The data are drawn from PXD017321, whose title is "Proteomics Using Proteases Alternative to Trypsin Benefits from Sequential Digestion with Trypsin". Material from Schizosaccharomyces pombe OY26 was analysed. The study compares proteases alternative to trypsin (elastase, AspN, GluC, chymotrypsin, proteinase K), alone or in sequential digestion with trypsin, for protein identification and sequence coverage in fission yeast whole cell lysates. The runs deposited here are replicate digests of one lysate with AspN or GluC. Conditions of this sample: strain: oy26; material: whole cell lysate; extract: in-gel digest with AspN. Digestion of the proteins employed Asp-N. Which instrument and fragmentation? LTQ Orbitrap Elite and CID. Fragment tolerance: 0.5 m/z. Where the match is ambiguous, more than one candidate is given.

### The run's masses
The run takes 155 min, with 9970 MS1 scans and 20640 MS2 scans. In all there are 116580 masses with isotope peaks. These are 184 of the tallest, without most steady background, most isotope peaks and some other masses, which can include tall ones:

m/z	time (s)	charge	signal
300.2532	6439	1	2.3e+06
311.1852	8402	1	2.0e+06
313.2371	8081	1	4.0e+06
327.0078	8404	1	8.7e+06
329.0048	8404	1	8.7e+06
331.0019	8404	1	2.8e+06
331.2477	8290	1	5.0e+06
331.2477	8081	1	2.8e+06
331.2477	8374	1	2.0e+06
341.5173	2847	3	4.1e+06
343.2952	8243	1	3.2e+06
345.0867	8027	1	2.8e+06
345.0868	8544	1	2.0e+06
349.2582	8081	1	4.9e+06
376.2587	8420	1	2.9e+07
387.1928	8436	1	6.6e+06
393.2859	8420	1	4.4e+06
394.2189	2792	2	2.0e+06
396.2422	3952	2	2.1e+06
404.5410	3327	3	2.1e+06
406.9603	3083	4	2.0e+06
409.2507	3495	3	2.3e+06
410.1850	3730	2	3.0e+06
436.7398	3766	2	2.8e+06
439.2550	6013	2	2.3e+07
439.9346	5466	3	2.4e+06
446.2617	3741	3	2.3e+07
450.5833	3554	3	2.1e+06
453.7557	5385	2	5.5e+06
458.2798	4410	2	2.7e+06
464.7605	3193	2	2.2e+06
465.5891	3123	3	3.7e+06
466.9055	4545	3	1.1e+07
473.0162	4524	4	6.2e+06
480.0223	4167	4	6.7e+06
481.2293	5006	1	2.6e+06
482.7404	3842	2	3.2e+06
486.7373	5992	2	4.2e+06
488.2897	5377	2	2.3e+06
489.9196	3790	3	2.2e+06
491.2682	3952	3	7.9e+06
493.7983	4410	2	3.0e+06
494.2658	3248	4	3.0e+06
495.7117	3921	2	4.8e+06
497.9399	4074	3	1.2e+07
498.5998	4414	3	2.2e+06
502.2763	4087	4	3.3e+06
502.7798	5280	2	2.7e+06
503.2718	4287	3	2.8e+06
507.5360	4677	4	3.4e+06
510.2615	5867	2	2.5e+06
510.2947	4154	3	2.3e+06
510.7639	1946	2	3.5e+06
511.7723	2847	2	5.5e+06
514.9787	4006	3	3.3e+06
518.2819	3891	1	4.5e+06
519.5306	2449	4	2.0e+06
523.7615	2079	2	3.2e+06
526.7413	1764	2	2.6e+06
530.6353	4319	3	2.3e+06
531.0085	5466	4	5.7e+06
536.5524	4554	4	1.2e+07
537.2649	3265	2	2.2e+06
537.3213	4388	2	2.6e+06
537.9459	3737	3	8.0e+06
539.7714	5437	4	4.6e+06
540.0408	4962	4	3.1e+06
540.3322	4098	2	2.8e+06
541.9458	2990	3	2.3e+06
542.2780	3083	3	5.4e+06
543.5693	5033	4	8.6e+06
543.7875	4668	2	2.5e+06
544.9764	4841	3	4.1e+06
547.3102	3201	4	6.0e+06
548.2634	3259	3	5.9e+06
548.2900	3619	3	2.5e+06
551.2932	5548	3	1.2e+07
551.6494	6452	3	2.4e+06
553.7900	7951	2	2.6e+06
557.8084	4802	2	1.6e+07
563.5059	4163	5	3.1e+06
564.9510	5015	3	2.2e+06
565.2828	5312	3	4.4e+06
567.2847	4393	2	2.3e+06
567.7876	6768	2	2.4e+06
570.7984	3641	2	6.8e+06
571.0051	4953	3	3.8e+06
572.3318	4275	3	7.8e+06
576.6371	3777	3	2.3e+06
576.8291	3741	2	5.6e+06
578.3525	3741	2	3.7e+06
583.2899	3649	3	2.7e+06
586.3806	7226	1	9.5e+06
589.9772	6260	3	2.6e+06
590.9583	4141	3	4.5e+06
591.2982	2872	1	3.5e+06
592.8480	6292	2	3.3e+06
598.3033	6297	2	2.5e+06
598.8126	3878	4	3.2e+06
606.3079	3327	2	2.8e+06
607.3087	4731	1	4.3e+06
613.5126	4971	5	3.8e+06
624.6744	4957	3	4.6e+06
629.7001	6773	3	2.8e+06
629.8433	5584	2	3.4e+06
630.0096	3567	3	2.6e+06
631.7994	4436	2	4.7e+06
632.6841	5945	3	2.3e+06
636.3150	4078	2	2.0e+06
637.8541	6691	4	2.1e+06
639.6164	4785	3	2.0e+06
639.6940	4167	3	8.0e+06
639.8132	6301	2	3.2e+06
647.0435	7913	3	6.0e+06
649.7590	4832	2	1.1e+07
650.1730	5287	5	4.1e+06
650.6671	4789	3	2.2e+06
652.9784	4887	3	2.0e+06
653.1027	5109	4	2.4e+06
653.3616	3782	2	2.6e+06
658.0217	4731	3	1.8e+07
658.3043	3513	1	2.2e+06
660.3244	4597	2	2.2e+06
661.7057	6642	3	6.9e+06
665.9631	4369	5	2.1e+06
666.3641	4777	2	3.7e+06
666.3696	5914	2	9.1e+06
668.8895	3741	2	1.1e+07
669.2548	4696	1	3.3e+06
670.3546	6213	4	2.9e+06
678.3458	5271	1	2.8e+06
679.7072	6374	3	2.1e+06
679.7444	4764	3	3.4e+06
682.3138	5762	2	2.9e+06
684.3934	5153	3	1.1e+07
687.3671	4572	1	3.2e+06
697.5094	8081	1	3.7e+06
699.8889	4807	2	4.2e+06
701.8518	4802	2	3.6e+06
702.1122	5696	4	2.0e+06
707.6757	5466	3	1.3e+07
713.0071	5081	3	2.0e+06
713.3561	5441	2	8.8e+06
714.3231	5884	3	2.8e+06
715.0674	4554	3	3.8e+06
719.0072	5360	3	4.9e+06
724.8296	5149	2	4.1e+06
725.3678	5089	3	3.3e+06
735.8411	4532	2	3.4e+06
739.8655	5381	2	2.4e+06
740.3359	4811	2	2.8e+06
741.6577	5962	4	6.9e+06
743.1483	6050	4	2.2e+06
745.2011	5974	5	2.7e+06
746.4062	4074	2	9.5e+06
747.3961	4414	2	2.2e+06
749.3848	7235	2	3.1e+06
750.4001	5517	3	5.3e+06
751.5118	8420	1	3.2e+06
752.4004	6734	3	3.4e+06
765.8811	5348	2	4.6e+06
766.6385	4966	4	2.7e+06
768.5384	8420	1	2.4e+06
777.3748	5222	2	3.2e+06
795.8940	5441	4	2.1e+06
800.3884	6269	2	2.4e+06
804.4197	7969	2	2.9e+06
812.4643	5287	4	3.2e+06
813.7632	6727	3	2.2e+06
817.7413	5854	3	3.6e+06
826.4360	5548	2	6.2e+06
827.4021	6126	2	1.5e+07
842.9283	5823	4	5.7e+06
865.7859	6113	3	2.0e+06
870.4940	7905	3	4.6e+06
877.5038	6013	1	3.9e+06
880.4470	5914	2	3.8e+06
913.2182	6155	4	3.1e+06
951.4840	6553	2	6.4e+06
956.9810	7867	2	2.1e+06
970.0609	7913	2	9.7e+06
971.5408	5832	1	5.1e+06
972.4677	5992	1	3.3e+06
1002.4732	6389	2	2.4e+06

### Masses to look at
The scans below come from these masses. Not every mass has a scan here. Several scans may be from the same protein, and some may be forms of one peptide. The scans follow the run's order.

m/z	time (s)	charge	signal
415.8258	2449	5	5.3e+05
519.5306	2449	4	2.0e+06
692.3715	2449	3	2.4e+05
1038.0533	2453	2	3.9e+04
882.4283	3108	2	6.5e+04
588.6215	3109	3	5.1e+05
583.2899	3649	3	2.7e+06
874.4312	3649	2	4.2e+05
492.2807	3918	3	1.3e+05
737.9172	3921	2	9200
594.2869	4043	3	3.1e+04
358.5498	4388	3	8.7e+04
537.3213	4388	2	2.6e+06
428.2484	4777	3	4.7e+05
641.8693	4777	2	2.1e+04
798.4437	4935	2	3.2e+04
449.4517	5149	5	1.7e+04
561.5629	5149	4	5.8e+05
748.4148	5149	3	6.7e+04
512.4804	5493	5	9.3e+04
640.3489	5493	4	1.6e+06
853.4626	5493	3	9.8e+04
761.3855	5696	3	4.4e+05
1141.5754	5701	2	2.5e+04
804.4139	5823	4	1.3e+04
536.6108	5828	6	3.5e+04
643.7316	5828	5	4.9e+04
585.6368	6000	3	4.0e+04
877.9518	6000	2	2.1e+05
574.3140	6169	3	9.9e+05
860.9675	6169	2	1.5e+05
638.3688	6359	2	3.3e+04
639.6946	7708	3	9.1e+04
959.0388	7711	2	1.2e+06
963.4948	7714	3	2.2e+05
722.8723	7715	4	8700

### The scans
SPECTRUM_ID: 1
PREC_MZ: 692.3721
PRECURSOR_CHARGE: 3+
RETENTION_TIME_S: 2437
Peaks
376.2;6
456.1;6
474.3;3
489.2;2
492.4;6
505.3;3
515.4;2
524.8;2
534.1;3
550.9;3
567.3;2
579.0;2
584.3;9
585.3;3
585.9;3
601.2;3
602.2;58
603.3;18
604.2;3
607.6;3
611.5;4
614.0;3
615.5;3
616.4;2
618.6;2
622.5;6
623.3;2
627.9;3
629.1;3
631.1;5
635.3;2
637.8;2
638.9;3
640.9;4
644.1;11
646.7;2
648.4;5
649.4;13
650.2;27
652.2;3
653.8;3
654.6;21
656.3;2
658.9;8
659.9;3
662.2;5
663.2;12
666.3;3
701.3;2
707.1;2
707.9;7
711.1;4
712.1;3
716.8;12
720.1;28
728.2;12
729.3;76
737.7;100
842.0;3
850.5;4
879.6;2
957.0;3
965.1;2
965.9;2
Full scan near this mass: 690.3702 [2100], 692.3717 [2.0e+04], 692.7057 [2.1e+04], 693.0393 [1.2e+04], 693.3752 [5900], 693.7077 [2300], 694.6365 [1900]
Leading candidate: DAKRLIGRRYEDPETQK - firm, 99%
Ion assignments:
| m/z | ion |
|---|---|
| 376.2 | y3 |
| 584.3 | b5 |
| 602.2 | y5 |
| 603.3 | y5 isotope |
| 728.2 | b12-18(2+) |
| 737.7 | b12(2+) |

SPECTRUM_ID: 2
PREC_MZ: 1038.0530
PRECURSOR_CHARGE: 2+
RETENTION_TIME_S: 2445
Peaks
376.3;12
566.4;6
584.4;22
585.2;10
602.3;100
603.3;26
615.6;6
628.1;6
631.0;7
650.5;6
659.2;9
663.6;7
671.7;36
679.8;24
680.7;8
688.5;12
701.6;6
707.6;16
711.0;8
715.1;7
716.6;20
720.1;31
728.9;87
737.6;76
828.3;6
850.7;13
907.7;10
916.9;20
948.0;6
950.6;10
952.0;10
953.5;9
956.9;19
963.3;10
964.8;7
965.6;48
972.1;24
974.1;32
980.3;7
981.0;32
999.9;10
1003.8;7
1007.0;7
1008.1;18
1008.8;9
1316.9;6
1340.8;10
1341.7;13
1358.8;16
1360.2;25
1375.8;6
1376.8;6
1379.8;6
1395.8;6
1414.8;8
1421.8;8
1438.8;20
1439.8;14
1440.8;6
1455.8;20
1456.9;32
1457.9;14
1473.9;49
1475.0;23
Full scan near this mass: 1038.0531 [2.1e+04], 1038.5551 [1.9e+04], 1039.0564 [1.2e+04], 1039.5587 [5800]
Same neutral mass as scan 1, at another charge and at about the same time. Recurring here: scan 1's b5, y3 and y5.
Leading candidate: DAKRLIGRRYEDPETQK - good, 90%
Ion assignments:
| m/z | ion |
|---|---|
| 376.3 | y3 |
| 566.4 | b5-18 |
| 584.4 | b5 |
| 585.2 | b5 isotope |
| 602.3 | y5 |
| 603.3 | y5 isotope |
| 615.6 | b10(2+) |
| 828.3 | y7-18 |
| 850.7 | b14(2+) |
| 981.0 | y16(2+) |
| 1340.8 | b11-18 |
| 1341.7 | b11-17 |
| 1358.8 | b11 |
| 1455.8 | b12-18 |
| 1456.9 | b12-17 |
| 1457.9 | b12-17 isotope |
| 1473.9 | b12 |
| 1475.0 | b12 isotope |

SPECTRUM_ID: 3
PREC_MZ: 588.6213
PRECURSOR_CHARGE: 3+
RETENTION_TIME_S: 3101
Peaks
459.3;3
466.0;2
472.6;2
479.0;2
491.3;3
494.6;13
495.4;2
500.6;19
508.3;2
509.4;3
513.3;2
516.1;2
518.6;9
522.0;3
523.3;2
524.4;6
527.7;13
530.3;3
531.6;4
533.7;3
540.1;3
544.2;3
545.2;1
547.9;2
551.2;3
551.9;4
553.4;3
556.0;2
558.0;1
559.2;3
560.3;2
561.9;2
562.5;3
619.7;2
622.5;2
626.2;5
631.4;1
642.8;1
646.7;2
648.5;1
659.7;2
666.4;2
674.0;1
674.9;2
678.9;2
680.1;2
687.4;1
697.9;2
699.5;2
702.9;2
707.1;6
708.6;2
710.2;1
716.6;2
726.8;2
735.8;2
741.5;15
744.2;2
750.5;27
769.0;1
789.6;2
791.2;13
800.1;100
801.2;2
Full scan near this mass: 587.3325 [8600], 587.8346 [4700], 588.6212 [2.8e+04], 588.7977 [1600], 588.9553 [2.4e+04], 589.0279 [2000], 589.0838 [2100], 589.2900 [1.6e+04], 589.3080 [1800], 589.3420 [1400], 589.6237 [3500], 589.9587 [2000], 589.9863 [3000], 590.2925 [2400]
Leading candidate: DAAKNQAAM[Oxidation]NPRNTVF - firm, 99%
Ion assignments:
| m/z | ion |
|---|---|
| 500.6 | b14(3+) |
| 741.5 | b14-18(2+) |
| 750.5 | b14(2+) |
| 789.6 | y14(2+) |
| 791.2 | b15-18(2+) or b15-17(2+) |
| 800.1 | b15(2+) |

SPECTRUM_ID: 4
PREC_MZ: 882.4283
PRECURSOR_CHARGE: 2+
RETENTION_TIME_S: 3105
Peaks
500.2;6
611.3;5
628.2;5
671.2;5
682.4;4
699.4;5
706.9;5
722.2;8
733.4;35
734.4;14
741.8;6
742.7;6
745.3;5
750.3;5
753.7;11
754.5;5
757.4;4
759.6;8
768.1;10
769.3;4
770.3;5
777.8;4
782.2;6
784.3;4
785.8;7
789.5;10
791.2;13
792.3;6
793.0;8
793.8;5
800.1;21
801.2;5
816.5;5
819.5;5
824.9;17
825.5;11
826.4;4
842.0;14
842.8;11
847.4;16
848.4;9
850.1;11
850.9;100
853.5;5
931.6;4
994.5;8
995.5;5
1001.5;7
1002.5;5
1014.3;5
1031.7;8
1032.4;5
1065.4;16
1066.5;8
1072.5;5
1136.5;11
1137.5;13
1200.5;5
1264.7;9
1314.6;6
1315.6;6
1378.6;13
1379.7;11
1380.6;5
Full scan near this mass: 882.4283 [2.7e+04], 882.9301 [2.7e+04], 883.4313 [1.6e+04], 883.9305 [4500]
Leading candidate: DAAKNQAAM[Oxidation]NPRNTVF - firm, 99%
Ion assignments:
| m/z | ion |
|---|---|
| 500.2 | b5 |
| 611.3 | b6-17 |
| 628.2 | b6 |
| 671.2 | a7 |
| 682.4 | b7-17 |
| 699.4 | b7 |
| 733.4 | y6 |
| 734.4 | y6 isotope |
| 753.7 | y13(2+) |
| 770.3 | b8 |
| 789.5 | y14(2+) |
| 800.1 | b15(2+) |
| 824.9 | y15(2+) |
| 847.4 | y7 |
| 848.4 | y7 isotope |
| 994.5 | y8 |
| 995.5 | y8 isotope |
| 1014.3 | b10-17 |
| 1065.4 | y9 |
| 1066.5 | y9 isotope |
| 1136.5 | y10 |
| 1264.7 | y11 |
| 1378.6 | y12 |
| 1379.7 | y12 isotope |

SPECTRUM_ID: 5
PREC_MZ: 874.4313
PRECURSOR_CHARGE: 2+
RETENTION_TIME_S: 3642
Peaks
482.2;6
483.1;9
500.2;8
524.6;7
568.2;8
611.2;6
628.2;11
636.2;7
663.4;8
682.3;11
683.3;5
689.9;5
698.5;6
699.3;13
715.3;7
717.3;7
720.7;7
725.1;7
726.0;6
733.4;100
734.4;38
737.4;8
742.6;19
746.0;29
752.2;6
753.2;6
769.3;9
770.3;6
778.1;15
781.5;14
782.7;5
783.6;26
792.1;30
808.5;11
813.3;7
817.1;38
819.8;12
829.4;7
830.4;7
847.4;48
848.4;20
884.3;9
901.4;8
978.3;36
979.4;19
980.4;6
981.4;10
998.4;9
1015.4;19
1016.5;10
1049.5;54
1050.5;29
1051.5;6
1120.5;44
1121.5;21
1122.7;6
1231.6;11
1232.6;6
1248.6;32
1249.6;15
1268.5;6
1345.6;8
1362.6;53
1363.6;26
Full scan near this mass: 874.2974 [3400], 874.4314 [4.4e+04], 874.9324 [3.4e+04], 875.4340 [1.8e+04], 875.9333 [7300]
Against scan 4, the neutral mass is about 15.99 Da lighter. Recurring here: that scan's b5, b6, b7, b8, y6 and y7. Shifted by that mass: that scan's y8 to 978.3, y9 to 1049.5, y10 to 1120.5, y11 to 1248.6, y12 to 1362.6.
Leading candidate: DAAKNQAAMNPRNTVF - firm, 99%
Ion assignments:
| m/z | ion |
|---|---|
| 482.2 | b5-18 |
| 483.1 | b5-17 |
| 500.2 | b5 |
| 611.2 | b6-17 |
| 628.2 | b6 |
| 636.2 | y5 |
| 682.3 | b7-17 |
| 683.3 | b7-17 isotope |
| 699.3 | b7 |
| 715.3 | y6-18 |
| 733.4 | y6 |
| 734.4 | y6 isotope |
| 746.0 | y13(2+) |
| 752.2 | b8-18 |
| 753.2 | b8-17 |
| 770.3 | b8 |
| 781.5 | y14(2+) |
| 817.1 | y15(2+) |
| 829.4 | y7-18 |
| 847.4 | y7 |
| 848.4 | y7 isotope |
| 884.3 | b9-17 |
| 901.4 | b9 |
| 978.3 | y8 |
| 979.4 | y8 isotope |
| 998.4 | b10-17 |
| 1015.4 | b10 |
| 1016.5 | b10 isotope |
| 1049.5 | y9 |
| 1050.5 | y9 isotope |
| 1120.5 | y10 |
| 1121.5 | y10 isotope |
| 1231.6 | y11-17 |
| 1232.6 | y11-17 isotope |
| 1248.6 | y11 |
| 1249.6 | y11 isotope |
| 1268.5 | b12 |
| 1345.6 | y12-17 |
| 1362.6 | y12 |
| 1363.6 | y12 isotope |

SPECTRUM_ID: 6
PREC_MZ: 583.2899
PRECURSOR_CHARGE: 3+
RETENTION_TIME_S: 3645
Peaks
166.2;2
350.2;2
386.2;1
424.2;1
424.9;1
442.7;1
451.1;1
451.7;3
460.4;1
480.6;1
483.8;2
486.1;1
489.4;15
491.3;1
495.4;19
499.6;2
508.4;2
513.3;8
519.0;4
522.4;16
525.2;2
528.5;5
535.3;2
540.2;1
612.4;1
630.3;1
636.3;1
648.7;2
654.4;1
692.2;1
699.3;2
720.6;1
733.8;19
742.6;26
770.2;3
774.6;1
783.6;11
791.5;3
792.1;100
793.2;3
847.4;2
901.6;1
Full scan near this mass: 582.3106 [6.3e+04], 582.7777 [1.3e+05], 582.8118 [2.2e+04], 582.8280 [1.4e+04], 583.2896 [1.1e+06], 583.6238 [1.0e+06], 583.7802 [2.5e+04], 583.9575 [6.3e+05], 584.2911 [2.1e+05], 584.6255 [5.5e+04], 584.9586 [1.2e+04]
Against scan 3, the neutral mass is about 15.99 Da lighter. Moved by the same mass, divided by the ion's charge: scan 3's b14(2+) to 742.6, b14(3+) to 495.4, b15(2+) to 792.1.
Leading candidate: DAAKNQAAMNPRNTVF - firm, 99%
Ion assignments:
| m/z | ion |
|---|---|
| 489.4 | b14-18(3+) or y8(2+) |
| 495.4 | b14(3+) |
| 508.4 | b10(2+) |
| 522.4 | b15-18(3+) |
| 525.2 | y9(2+) |
| 528.5 | b15(3+) |
| 733.8 | b14-17(2+) or b14-18(2+) |
| 742.6 | b14(2+) |
| 770.2 | b8 |
| 792.1 | b15(2+) |

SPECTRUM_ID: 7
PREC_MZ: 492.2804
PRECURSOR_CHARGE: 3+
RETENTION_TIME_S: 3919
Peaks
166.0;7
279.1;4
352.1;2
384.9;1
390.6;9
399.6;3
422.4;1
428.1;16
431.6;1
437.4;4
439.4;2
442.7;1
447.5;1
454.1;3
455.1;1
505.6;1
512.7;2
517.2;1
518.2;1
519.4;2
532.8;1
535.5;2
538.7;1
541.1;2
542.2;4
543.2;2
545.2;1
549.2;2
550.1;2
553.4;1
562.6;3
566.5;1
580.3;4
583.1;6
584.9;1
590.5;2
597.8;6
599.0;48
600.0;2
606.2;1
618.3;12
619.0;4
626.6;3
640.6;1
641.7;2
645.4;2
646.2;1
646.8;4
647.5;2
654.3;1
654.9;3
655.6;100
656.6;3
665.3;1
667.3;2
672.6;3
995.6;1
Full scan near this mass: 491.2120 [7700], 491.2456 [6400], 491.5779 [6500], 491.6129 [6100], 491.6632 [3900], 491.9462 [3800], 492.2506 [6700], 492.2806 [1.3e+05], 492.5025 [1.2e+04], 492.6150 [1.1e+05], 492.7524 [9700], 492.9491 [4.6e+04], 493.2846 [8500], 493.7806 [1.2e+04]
Leading candidate: DAKSDKPKNVLIF - good, 90%
Ion assignments:
| m/z | ion |
|---|---|
| 166.0 | y1 |
| 279.1 | y2 |
| 454.1 | y12(3+) |
| 599.0 | b11(2+) |
| 645.4 | b6 |
| 655.6 | b12(2+) |

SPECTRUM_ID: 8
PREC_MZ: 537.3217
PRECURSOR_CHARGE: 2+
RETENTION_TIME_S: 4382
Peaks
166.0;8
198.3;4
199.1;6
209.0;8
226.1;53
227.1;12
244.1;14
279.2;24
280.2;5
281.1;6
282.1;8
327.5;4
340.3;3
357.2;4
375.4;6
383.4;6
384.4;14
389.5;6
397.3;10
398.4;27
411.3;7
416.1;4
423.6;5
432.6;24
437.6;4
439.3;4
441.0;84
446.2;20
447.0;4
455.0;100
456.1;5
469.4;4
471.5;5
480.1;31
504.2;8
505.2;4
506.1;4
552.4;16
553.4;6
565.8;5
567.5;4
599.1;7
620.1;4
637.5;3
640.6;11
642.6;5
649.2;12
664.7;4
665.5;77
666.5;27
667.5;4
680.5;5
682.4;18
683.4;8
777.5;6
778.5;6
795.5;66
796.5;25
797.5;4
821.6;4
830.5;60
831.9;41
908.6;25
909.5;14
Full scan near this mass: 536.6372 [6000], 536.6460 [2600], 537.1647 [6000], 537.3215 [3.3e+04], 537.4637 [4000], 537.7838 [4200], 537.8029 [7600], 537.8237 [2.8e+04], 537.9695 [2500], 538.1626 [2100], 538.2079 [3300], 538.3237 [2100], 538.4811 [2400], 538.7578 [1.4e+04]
Compared with scan 7, the neutral mass is about 401.19 Da lighter. Shared peaks include that scan's y1 and y2. Moved by the same mass, divided by the ion's charge: that scan's b6 to 244.1 (b2 here), b11(2+) to 398.4 (b7(2+) here), b12(2+) to 455.0 (b8(2+) here).
Leading candidate: DKPKNVLIF - firm, 99%
Ion assignments:
| m/z | ion |
|---|---|
| 166.0 | y1 |
| 226.1 | b2-18 |
| 244.1 | b2 |
| 279.2 | y2 |
| 398.4 | b7(2+) |
| 455.0 | b8(2+) |
| 469.4 | b4 |
| 480.1 | y8(2+) |
| 682.4 | b6 |
| 683.4 | b6 isotope |
| 777.5 | b7-18 |
| 795.5 | b7 |
| 796.5 | b7 isotope |
| 830.5 | y7 |
| 908.6 | b8 |
| 909.5 | b8 isotope |

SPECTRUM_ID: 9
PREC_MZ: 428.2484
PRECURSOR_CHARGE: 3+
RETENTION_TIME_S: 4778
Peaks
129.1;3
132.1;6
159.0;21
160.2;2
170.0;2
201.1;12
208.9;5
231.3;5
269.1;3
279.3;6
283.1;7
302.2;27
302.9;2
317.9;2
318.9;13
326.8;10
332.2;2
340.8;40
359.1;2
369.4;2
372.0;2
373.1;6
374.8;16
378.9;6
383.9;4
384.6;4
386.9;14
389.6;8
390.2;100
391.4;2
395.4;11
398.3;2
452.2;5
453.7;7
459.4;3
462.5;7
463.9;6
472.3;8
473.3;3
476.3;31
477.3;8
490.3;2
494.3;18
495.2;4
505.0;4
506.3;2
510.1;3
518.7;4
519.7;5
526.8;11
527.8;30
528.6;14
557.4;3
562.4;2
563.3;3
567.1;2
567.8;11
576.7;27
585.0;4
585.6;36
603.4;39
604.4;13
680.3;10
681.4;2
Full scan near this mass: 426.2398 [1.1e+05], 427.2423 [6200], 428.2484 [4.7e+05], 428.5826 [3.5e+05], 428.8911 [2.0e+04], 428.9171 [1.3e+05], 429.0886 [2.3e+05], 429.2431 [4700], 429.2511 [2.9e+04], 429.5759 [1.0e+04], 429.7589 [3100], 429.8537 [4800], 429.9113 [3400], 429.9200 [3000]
Leading candidate: DIKHWPFKVI - firm, 99%
Ion assignments:
| m/z | ion |
|---|---|
| 132.1 | y1 |
| 159.0 | immonium W |
| 201.1 | a2 |
| 231.3 | y2 |
| 302.2 | y5(2+) |
| 340.8 | b5(2+) |
| 389.6 | b6(2+) |
| 390.2 | y9(3+) |
| 395.4 | y6(2+) |
| 463.9 | y7(2+) |
| 476.3 | b4-18 |
| 494.3 | b4 |
| 495.2 | b4 isotope |
| 506.3 | y4 |
| 526.8 | b8(2+) |
| 527.8 | y8(2+) |
| 576.7 | b9(2+) |
| 603.4 | y5 |
| 604.4 | y5 isotope |
| 680.3 | b5 |
| 681.4 | b5 isotope |

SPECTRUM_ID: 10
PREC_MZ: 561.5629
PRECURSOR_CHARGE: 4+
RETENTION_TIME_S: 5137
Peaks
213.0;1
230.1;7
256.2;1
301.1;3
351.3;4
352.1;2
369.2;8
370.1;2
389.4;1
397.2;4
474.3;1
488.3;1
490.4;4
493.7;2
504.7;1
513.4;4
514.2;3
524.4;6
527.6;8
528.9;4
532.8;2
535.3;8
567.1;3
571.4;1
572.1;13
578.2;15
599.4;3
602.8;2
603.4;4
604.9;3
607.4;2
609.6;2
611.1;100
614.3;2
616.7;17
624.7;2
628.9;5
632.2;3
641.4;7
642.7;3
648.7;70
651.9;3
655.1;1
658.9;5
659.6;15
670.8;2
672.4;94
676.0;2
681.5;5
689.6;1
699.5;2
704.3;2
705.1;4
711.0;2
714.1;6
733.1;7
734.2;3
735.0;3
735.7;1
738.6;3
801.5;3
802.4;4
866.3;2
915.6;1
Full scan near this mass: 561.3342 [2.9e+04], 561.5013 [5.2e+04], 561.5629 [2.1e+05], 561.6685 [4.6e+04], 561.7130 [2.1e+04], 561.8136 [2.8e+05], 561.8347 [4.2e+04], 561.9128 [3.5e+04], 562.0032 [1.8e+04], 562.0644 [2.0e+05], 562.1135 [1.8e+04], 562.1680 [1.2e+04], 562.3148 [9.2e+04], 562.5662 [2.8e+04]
Leading candidate: DNALVEHFIQEFKRKQKI - firm, 99%
Ion assignments:
| m/z | ion |
|---|---|
| 230.1 | b2 |
| 301.1 | b3 |
| 513.4 | b5 |
| 572.1 | y13-18(3+) or y13-17(3+) |
| 611.1 | y14(3+) |
| 648.7 | b11(2+) or y15(3+) |
| 659.6 | y10(2+) |
| 672.4 | y5 |
| 733.1 | y11(2+) |
| 801.5 | y12(2+) |

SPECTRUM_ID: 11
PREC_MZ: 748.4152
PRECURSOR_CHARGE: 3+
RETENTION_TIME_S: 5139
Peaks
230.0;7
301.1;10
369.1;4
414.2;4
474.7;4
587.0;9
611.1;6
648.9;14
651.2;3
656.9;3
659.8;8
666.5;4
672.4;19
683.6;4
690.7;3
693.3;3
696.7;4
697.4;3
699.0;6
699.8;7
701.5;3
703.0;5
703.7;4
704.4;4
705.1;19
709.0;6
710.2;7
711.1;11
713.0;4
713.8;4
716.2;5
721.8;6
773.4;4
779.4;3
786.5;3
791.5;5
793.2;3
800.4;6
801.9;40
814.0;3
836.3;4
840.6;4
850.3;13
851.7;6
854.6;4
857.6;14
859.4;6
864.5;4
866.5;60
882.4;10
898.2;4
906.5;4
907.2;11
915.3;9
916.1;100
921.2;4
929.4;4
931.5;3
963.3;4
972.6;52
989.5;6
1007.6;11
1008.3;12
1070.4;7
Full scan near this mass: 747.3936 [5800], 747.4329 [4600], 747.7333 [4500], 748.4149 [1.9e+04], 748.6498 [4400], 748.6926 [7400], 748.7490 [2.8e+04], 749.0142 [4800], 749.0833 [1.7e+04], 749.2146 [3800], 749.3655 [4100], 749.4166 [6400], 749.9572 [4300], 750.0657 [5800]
The same neutral mass as scan 10, at another charge and at about the same time. Shared peaks include that scan's b2, b3, y5 and y12(2+).
Leading candidate: DNALVEHFIQEFKRKQKI - firm, 99%
Ion assignments:
| m/z | ion |
|---|---|
| 230.0 | b2 |
| 301.1 | b3 |
| 414.2 | b4 |
| 648.9 | b11(2+) |
| 672.4 | y5 |
| 705.1 | b17(3+) |
| 779.4 | b7 |
| 786.5 | b13(2+) |
| 800.4 | y6 |
| 801.9 | y12(2+) |
| 864.5 | b14(2+) |
| 915.3 | y14(2+) |
| 1007.6 | y16(2+) |

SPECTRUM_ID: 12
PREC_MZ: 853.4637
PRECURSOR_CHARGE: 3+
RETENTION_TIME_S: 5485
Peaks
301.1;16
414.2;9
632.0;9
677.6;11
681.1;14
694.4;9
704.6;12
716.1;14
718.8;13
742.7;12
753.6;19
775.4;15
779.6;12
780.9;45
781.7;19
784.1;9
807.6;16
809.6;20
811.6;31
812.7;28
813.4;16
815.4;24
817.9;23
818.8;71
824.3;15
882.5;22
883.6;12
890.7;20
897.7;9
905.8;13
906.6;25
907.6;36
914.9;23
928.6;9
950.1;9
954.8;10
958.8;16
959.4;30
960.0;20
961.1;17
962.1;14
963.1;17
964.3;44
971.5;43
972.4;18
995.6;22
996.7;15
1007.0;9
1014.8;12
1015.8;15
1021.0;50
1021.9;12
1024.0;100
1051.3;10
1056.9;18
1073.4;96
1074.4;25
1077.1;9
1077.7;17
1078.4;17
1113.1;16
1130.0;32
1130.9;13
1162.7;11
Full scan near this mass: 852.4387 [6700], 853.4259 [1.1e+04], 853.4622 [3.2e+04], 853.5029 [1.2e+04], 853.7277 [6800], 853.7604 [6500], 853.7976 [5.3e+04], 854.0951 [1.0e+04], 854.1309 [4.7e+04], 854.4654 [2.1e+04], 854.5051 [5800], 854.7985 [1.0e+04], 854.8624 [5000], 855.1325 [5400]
Against scan 11, the neutral mass is about 315.15 Da heavier. The peaks in common include that scan's b3, b4 and b7. Moved by the same mass, divided by the ion's charge: that scan's y12(2+) to 959.4 (y15(2+) here).
Leading candidate: DNALVEHFIQEFKRKQKIDIS - good, 90%
Ion assignments:
| m/z | ion |
|---|---|
| 301.1 | b3 |
| 414.2 | b4 |
| 632.0 | y10(2+) |
| 753.6 | y18(3+) |
| 779.6 | b7 |
| 780.9 | b19(3+) |
| 815.4 | y20(3+) |
| 818.8 | b20(3+) |
| 890.7 | y14(2+) |
| 928.6 | b15(2+) |
| 959.4 | y15(2+) |
| 1024.0 | y16(2+) |
| 1056.9 | b17(2+) |
| 1073.4 | y17(2+) |
| 1113.1 | b18(2+) |
| 1130.0 | y18(2+) |

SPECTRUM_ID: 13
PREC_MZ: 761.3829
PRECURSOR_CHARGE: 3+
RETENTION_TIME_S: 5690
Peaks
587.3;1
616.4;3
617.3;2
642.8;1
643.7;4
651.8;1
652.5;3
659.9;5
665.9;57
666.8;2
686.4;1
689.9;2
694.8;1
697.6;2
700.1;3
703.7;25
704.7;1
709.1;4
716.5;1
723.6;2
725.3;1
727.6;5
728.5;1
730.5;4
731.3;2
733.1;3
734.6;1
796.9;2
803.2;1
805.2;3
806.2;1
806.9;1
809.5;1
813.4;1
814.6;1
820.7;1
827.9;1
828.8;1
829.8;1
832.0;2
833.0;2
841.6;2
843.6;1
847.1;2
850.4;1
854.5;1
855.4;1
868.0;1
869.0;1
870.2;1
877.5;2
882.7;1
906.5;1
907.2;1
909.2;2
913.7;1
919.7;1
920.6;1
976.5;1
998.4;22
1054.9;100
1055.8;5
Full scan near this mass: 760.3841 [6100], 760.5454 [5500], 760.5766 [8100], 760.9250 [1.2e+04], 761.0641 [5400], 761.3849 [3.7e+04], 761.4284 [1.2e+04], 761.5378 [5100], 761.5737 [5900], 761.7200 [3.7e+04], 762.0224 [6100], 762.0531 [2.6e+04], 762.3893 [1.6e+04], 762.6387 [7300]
Leading candidate: DQGARTTPSFVAFTETERLVG - firm, 98%
Ion assignments:
| m/z | ion |
|---|---|
| 616.4 | b12(2+) |
| 665.9 | b18(3+) |
| 689.9 | b13(2+) |
| 703.7 | b19(3+) |
| 998.4 | b18(2+) |
| 1054.9 | b19(2+) |

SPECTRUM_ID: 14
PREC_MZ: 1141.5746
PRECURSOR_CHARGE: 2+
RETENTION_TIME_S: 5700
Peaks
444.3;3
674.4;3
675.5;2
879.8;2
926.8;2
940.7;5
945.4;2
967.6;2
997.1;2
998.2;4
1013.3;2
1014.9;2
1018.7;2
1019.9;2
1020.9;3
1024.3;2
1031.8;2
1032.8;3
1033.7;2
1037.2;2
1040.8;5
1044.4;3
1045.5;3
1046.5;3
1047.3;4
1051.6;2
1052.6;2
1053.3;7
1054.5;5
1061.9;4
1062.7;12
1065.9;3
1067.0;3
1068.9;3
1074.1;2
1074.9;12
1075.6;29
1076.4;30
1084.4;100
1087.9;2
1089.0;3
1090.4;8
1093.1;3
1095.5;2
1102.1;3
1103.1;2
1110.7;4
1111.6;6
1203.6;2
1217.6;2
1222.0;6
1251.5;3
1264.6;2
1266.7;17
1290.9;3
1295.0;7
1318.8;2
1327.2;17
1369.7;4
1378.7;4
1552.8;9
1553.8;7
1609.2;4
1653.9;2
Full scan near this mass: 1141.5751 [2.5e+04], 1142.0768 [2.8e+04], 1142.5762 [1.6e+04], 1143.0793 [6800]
Leading candidate: DQGARTTPSFVAFTETERLVG - firm, 99%
Ion assignments:
| m/z | ion |
|---|---|
| 674.4 | y6 |
| 1051.6 | y9 |
| 1061.9 | b10 |
| 1084.4 | y20(2+) |
| 1378.7 | b13 |
| 1552.8 | y14 |
| 1553.8 | y14 isotope |
| 1653.9 | y15 |

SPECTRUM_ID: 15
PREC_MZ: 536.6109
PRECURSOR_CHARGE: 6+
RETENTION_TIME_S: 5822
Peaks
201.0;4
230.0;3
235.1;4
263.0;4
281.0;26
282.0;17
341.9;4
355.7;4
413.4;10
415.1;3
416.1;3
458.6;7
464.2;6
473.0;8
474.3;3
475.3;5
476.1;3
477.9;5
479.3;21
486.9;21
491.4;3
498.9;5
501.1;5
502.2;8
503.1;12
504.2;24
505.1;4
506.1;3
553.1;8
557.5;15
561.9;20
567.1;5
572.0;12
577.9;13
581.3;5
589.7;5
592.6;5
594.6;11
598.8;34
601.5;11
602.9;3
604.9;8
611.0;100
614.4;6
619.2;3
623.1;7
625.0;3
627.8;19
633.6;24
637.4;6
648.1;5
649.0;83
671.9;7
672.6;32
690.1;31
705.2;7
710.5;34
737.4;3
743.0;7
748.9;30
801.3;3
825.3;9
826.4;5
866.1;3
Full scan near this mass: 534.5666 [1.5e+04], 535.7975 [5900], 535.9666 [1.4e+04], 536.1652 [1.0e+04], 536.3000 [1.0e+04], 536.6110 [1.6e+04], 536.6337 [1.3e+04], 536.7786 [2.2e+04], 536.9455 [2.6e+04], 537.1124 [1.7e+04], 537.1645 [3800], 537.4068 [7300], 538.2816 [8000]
Leading candidate: DTHLGGEDFDNALVEHFIQEFKRKQKI - firm, 99%
Ion assignments:
| m/z | ion |
|---|---|
| 413.4 | b8(2+) |
| 486.9 | b9(2+) |
| 577.9 | y13(3+) |
| 581.3 | b6 |
| 601.5 | b11(2+) |
| 611.0 | y14(3+) |
| 633.6 | b17(3+) |
| 672.6 | y5 |
| 710.5 | b7 or y17(3+) |
| 748.9 | y18(3+) |
| 825.3 | b8 |
| 826.4 | b8 isotope |
| 866.1 | y13(2+) |

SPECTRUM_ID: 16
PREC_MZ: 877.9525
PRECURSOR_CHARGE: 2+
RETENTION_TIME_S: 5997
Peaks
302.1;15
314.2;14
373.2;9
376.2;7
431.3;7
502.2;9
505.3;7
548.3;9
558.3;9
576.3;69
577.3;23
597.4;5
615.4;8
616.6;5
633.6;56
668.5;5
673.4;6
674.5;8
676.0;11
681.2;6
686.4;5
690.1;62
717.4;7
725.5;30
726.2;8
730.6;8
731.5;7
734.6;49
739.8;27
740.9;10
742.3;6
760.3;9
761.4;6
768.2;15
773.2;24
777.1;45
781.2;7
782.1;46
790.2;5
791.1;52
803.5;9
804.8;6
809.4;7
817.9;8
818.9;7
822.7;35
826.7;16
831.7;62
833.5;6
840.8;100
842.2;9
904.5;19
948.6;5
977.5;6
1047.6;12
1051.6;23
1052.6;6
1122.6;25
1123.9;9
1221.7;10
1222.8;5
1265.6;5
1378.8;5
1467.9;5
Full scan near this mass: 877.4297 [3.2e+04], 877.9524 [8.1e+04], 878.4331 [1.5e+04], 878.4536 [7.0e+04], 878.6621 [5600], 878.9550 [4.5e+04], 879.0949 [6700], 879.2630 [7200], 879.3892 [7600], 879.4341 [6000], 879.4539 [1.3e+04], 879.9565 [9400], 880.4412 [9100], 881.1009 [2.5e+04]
Leading candidate: TTPSFVAFTETERLVG - firm, 99%
Ion assignments:
| m/z | ion |
|---|---|
| 615.4 | b6-18 |
| 633.6 | b6 |
| 674.5 | y6 |
| 676.0 | y12-18(2+) |
| 686.4 | b7-18 |
| 734.6 | b13(2+) |
| 768.2 | y14-18(2+) |
| 777.1 | y14(2+) |
| 791.1 | b14(2+) |
| 803.5 | y7 |
| 833.5 | b8-18 |
| 840.8 | b15(2+) |
| 904.5 | y8 |
| 1051.6 | y9 |
| 1052.6 | y9 isotope |
| 1122.6 | y10 |
| 1221.7 | y11 |
| 1222.8 | y11 isotope |
| 1467.9 | b13 |

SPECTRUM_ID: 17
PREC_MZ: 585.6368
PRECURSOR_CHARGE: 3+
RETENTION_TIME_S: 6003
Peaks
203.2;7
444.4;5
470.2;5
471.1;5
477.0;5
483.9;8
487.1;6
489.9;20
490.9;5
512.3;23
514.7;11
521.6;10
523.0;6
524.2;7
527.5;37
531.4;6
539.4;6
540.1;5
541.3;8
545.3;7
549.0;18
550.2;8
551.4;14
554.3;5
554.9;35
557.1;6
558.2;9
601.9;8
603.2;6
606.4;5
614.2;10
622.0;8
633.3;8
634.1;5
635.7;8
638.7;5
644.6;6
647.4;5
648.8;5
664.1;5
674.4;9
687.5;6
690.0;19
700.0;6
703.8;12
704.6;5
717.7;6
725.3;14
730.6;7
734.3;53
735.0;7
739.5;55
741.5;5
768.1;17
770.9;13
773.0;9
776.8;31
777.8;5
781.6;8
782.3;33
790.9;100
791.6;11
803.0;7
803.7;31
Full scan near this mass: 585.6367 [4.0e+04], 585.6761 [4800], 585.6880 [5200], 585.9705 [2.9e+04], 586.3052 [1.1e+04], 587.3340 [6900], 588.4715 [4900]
The same neutral mass as scan 16, at another charge and at about the same time. The peaks in common include that scan's b6, b13(2+), b14(2+), y6, y7 and y14(2+).
Leading candidate: TTPSFVAFTETERLVG - firm, 99%
Ion assignments:
| m/z | ion |
|---|---|
| 203.2 | b2 |
| 541.3 | b10(2+) |
| 633.3 | b6 |
| 674.4 | y6 |
| 725.3 | b13-18(2+) |
| 734.3 | b13(2+) |
| 768.1 | y14-18(2+) |
| 776.8 | y14(2+) |
| 790.9 | b14(2+) |
| 803.7 | y7 |

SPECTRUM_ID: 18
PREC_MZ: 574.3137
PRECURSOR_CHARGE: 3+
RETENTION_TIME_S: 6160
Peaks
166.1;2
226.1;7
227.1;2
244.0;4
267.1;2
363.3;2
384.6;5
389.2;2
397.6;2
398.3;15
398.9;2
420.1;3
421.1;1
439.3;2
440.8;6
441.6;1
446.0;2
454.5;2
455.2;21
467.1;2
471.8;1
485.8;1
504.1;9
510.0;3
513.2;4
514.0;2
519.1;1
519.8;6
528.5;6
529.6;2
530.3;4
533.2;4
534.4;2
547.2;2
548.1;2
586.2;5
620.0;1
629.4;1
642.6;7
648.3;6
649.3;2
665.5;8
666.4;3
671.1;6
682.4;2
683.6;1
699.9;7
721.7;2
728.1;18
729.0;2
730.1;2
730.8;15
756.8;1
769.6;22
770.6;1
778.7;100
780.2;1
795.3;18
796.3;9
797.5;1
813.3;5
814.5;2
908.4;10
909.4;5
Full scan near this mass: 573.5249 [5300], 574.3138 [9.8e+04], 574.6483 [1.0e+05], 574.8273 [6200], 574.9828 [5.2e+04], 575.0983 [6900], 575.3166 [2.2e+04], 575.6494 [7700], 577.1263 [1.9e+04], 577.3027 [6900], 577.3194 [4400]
Against scan 8, the neutral mass is about 647.29 Da heavier. Shared peaks include that scan's b2, b6, b7, b7(2+), b8 and b8(2+). Shifted by that mass: that scan's y1 to 813.3 (y8 here).
Leading candidate: DKPKNVLIFDLGGGTF - firm, 99%
Ion assignments:
| m/z | ion |
|---|---|
| 226.1 | b2-18 |
| 244.0 | b2 |
| 398.3 | b7(2+) |
| 420.1 | y5-18 |
| 455.2 | b8(2+) |
| 528.5 | b9(2+) |
| 533.2 | y6-18 |
| 534.4 | y6-18 isotope |
| 648.3 | y7-18 |
| 649.3 | y7-18 isotope |
| 682.4 | b6 |
| 728.1 | b14(2+) |
| 730.8 | y14-17(2+) or y14-18(2+) |
| 778.7 | b15(2+) |
| 795.3 | b7 |
| 796.3 | b7 isotope |
| 813.3 | y8 |
| 814.5 | y8 isotope |
| 908.4 | b8 |
| 909.4 | b8 isotope |

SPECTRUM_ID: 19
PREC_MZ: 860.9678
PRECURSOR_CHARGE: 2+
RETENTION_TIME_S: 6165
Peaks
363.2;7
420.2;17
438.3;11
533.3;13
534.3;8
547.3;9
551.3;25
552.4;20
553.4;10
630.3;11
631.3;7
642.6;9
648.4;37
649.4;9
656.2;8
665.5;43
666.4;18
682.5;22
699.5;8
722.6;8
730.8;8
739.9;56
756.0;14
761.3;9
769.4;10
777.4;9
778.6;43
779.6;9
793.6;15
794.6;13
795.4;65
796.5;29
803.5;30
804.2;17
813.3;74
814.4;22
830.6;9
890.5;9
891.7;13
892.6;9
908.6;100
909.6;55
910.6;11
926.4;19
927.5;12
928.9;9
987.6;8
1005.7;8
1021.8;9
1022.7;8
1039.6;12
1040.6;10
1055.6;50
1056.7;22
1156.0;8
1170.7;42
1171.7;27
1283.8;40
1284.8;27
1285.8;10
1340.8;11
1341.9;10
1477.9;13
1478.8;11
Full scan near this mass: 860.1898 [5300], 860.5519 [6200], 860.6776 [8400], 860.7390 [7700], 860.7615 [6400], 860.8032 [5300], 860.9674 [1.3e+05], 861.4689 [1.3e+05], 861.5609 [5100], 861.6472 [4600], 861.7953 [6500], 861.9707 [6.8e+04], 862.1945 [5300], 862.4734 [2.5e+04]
The same neutral mass as scan 18, in a different charge state and at about the same time. Shared peaks include that scan's b6, b7, b8 and y8.
Leading candidate: DKPKNVLIFDLGGGTF - firm, 99%
Ion assignments:
| m/z | ion |
|---|---|
| 363.2 | y4-18 |
| 420.2 | y5-18 |
| 438.3 | y5 |
| 533.3 | y6-18 |
| 551.3 | y6 |
| 642.6 | b11(2+) |
| 665.5 | b6-17 |
| 682.5 | b6 |
| 699.5 | b13(2+) |
| 739.9 | y14(2+) |
| 777.4 | b7-18 |
| 778.6 | b15(2+) or b7-17 |
| 795.4 | b7 |
| 796.5 | b7 isotope |
| 803.5 | y15(2+) |
| 813.3 | y8 |
| 814.4 | y8 isotope |
| 890.5 | b8-18 |
| 891.7 | b8-17 |
| 892.6 | b8-17 isotope |
| 908.6 | b8 |
| 909.6 | b8 isotope |
| 926.4 | y9 |
| 927.5 | y9 isotope |
| 1039.6 | y10 |
| 1040.6 | y10 isotope |
| 1055.6 | b9 |
| 1056.7 | b9 isotope |
| 1170.7 | b10 |
| 1171.7 | b10 isotope |
| 1283.8 | b11 |
| 1284.8 | b11 isotope |
| 1340.8 | b12 |
| 1341.9 | b12 isotope |
| 1477.9 | y14 |
| 1478.8 | y14 isotope |

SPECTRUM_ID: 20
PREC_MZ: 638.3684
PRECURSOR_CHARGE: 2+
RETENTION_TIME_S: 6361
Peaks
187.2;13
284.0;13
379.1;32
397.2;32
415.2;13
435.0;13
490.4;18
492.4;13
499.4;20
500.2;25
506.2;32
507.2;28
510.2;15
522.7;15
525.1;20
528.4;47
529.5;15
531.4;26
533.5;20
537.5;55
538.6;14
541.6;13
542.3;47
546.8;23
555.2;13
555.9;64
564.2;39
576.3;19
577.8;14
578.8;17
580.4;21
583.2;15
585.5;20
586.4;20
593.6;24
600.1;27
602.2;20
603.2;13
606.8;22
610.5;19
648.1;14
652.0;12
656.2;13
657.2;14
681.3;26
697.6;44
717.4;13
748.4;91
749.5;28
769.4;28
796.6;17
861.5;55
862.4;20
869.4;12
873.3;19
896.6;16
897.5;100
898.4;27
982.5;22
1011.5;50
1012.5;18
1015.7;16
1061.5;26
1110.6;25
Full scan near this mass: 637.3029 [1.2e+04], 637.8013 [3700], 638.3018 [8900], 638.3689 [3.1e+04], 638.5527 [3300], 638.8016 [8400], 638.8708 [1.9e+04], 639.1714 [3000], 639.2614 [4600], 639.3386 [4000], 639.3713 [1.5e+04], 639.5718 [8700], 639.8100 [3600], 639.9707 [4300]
Leading candidate: DVSLLKIQGGVF - firm, 99%
Ion assignments:
| m/z | ion |
|---|---|
| 284.0 | b3-18 |
| 379.1 | y4 |
| 397.2 | b4-18 |
| 415.2 | b4 |
| 500.2 | a5 |
| 506.2 | b10(2+) |
| 507.2 | y5 |
| 510.2 | b5-18 |
| 528.4 | b5 |
| 529.5 | b5 isotope |
| 531.4 | y10(2+) |
| 555.9 | b11(2+) |
| 656.2 | b6 |
| 748.4 | y7 |
| 749.5 | y7 isotope |
| 769.4 | b7 |
| 861.5 | y8 |
| 862.4 | y8 isotope |
| 897.5 | b8 |
| 898.4 | b8 isotope |
| 1011.5 | b10 |
| 1012.5 | b10 isotope |
| 1061.5 | y10 |
| 1110.6 | b11 |

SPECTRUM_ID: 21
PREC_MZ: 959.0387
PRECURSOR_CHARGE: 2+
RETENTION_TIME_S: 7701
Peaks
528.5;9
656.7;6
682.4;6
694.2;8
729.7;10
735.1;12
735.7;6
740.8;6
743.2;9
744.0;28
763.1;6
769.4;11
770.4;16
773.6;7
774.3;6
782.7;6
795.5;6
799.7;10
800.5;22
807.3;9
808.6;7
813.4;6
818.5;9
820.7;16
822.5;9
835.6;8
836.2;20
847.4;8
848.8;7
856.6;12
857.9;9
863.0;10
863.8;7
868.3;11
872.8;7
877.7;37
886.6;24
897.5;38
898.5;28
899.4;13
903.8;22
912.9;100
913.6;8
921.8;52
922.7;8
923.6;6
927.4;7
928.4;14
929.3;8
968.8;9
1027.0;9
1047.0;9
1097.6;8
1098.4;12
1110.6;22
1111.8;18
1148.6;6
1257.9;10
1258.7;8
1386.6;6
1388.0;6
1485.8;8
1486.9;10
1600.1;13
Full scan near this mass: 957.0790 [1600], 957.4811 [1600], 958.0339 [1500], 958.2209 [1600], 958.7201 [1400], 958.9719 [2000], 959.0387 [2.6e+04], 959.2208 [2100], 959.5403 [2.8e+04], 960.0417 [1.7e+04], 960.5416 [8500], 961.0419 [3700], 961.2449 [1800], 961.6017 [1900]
Relative to scan 20, this peptide measures about 641.34 Da heavier. The peaks in common include scan 20's b5, b7, b8 and b11. Moved by the same mass: that scan's y5 to 1148.6 (y12 here).
Leading candidate: DVSLLKIQGGVFEVLATAG - firm, 99%
Ion assignments:
| m/z | ion |
|---|---|
| 528.5 | b5 |
| 769.4 | b7 |
| 807.3 | y8 |
| 808.6 | y16(2+) |
| 897.5 | b8 |
| 898.5 | b8 isotope |
| 921.8 | b18(2+) |
| 1110.6 | b11 |
| 1111.8 | b11 isotope |
| 1148.6 | y12 |
| 1257.9 | b12 |
| 1258.7 | b12 isotope |
| 1386.6 | b13 |

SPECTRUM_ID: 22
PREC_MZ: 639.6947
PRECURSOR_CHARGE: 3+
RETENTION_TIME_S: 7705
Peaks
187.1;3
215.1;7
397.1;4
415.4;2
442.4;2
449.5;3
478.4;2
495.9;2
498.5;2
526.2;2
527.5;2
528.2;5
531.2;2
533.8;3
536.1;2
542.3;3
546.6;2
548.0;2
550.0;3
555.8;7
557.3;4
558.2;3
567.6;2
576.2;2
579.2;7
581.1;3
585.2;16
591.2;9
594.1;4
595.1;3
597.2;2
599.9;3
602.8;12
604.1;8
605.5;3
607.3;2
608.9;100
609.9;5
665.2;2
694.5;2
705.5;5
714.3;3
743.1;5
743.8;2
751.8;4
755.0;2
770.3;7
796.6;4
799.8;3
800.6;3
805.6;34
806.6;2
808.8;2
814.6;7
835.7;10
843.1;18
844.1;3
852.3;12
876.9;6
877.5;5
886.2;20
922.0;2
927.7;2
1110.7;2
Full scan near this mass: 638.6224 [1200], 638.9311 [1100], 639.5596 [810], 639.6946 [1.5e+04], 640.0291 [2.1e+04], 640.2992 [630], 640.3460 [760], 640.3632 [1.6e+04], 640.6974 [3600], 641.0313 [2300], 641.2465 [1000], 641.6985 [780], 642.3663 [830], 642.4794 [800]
Compared with scan 20, this peptide measures about 641.34 Da heavier. Shared peaks include scan 20's b4, b5 and b11. Shifted by that mass, divided by the ion's charge: scan 20's y10(2+) to 852.3 (y17(2+) here).
Leading candidate: DVSLLKIQGGVFEVLATAG - firm, 99%
Ion assignments:
| m/z | ion |
|---|---|
| 187.1 | a2 |
| 215.1 | b2 |
| 415.4 | b4 |
| 528.2 | b5 |
| 751.8 | y15(2+) |
| 835.7 | b16(2+) |
| 843.1 | y17-18(2+) |
| 852.3 | y17(2+) |
| 886.2 | b17(2+) |
| 1110.7 | b11 |

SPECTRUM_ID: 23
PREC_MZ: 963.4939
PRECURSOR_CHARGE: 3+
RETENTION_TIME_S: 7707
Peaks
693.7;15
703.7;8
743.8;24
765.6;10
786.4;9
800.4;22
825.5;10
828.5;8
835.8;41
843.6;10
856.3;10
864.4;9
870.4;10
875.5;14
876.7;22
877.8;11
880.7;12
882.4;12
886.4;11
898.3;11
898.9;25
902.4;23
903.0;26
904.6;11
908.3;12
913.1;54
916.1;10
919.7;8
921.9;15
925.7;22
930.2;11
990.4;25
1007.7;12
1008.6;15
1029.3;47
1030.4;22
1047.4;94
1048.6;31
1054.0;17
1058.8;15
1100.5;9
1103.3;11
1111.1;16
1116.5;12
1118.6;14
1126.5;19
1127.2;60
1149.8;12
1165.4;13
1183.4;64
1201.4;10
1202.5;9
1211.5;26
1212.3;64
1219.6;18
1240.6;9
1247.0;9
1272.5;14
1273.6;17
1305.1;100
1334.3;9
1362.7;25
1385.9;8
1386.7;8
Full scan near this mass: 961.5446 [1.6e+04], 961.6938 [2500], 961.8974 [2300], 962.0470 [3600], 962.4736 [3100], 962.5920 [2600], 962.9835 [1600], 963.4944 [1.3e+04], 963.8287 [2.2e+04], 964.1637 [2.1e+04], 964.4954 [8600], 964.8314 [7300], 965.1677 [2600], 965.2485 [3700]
Leading candidate: DVSLLKIQGGVFEVLATAGDTHLGGEDF - firm, 99%
Ion assignments:
| m/z | ion |
|---|---|
| 835.8 | b16(2+) |
| 875.5 | y8 |
| 921.9 | b18(2+) |
| 990.4 | y9 |
| 1007.7 | b20(2+) |
| 1047.4 | y10 |
| 1100.5 | y11-18 |
| 1118.6 | y11 |
| 1183.4 | b23(2+) |
| 1219.6 | y12 |
| 1240.6 | b12-17 or b25(2+) |
| 1305.1 | b26(2+) |
| 1386.7 | b13 |

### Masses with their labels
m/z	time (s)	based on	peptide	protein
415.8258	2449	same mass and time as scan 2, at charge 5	DAKRLIGRRYEDPETQK	sks2
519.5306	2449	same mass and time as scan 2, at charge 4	DAKRLIGRRYEDPETQK	sks2
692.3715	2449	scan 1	DAKRLIGRRYEDPETQK	sks2
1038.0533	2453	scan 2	DAKRLIGRRYEDPETQK	sks2
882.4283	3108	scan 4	DAAKNQAAM[Oxidation]NPRNTVF	sks2
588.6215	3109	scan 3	DAAKNQAAM[Oxidation]NPRNTVF	sks2
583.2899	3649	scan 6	DAAKNQAAMNPRNTVF	sks2
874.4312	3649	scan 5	DAAKNQAAMNPRNTVF	sks2
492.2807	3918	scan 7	DAKSDKPKNVLIF	sks2
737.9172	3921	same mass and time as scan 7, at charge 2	DAKSDKPKNVLIF	sks2
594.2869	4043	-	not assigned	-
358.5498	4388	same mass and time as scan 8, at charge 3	DKPKNVLIF	sks2
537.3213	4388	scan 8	DKPKNVLIF	sks2
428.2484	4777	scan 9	DIKHWPFKVI	sks2
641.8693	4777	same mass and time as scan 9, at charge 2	DIKHWPFKVI	sks2
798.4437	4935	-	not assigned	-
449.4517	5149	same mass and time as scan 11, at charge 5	DNALVEHFIQEFKRKQKI	sks2
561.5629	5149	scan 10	DNALVEHFIQEFKRKQKI	sks2
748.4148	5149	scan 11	DNALVEHFIQEFKRKQKI	sks2
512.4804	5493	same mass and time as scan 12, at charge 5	DNALVEHFIQEFKRKQKIDIS	sks2
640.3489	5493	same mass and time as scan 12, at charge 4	DNALVEHFIQEFKRKQKIDIS	sks2
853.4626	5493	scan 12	DNALVEHFIQEFKRKQKIDIS	sks2
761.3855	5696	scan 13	DQGARTTPSFVAFTETERLVG	sks2
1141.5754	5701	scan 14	DQGARTTPSFVAFTETERLVG	sks2
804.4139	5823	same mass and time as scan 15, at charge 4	DTHLGGEDFDNALVEHFIQEFKRKQKI	sks2
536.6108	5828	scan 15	DTHLGGEDFDNALVEHFIQEFKRKQKI	sks2
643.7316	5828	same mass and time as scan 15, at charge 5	DTHLGGEDFDNALVEHFIQEFKRKQKI	sks2
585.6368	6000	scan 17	TTPSFVAFTETERLVG	sks2
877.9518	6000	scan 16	TTPSFVAFTETERLVG	sks2
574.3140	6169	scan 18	DKPKNVLIFDLGGGTF	sks2
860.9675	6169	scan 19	DKPKNVLIFDLGGGTF	sks2
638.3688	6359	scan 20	DVSLLKIQGGVF	sks2
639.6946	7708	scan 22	DVSLLKIQGGVFEVLATAG	sks2
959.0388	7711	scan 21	DVSLLKIQGGVFEVLATAG	sks2
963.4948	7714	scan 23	DVSLLKIQGGVFEVLATAGDTHLGGEDF	sks2
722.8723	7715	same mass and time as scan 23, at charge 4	DVSLLKIQGGVFEVLATAGDTHLGGEDF	sks2

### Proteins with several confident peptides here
- Scans 1, 2, 3, 4, 5, 6, 7, 8, 9, 10, 11, 12, 13, 14, 15, 16, 17, 18, 19, 20, 21, 22 and 23: 14 peptides of Ribosome-associated molecular chaperone sks2 (sks2, Q10284). These scans cover residues 34-97 and 188-256 of its 613 residues.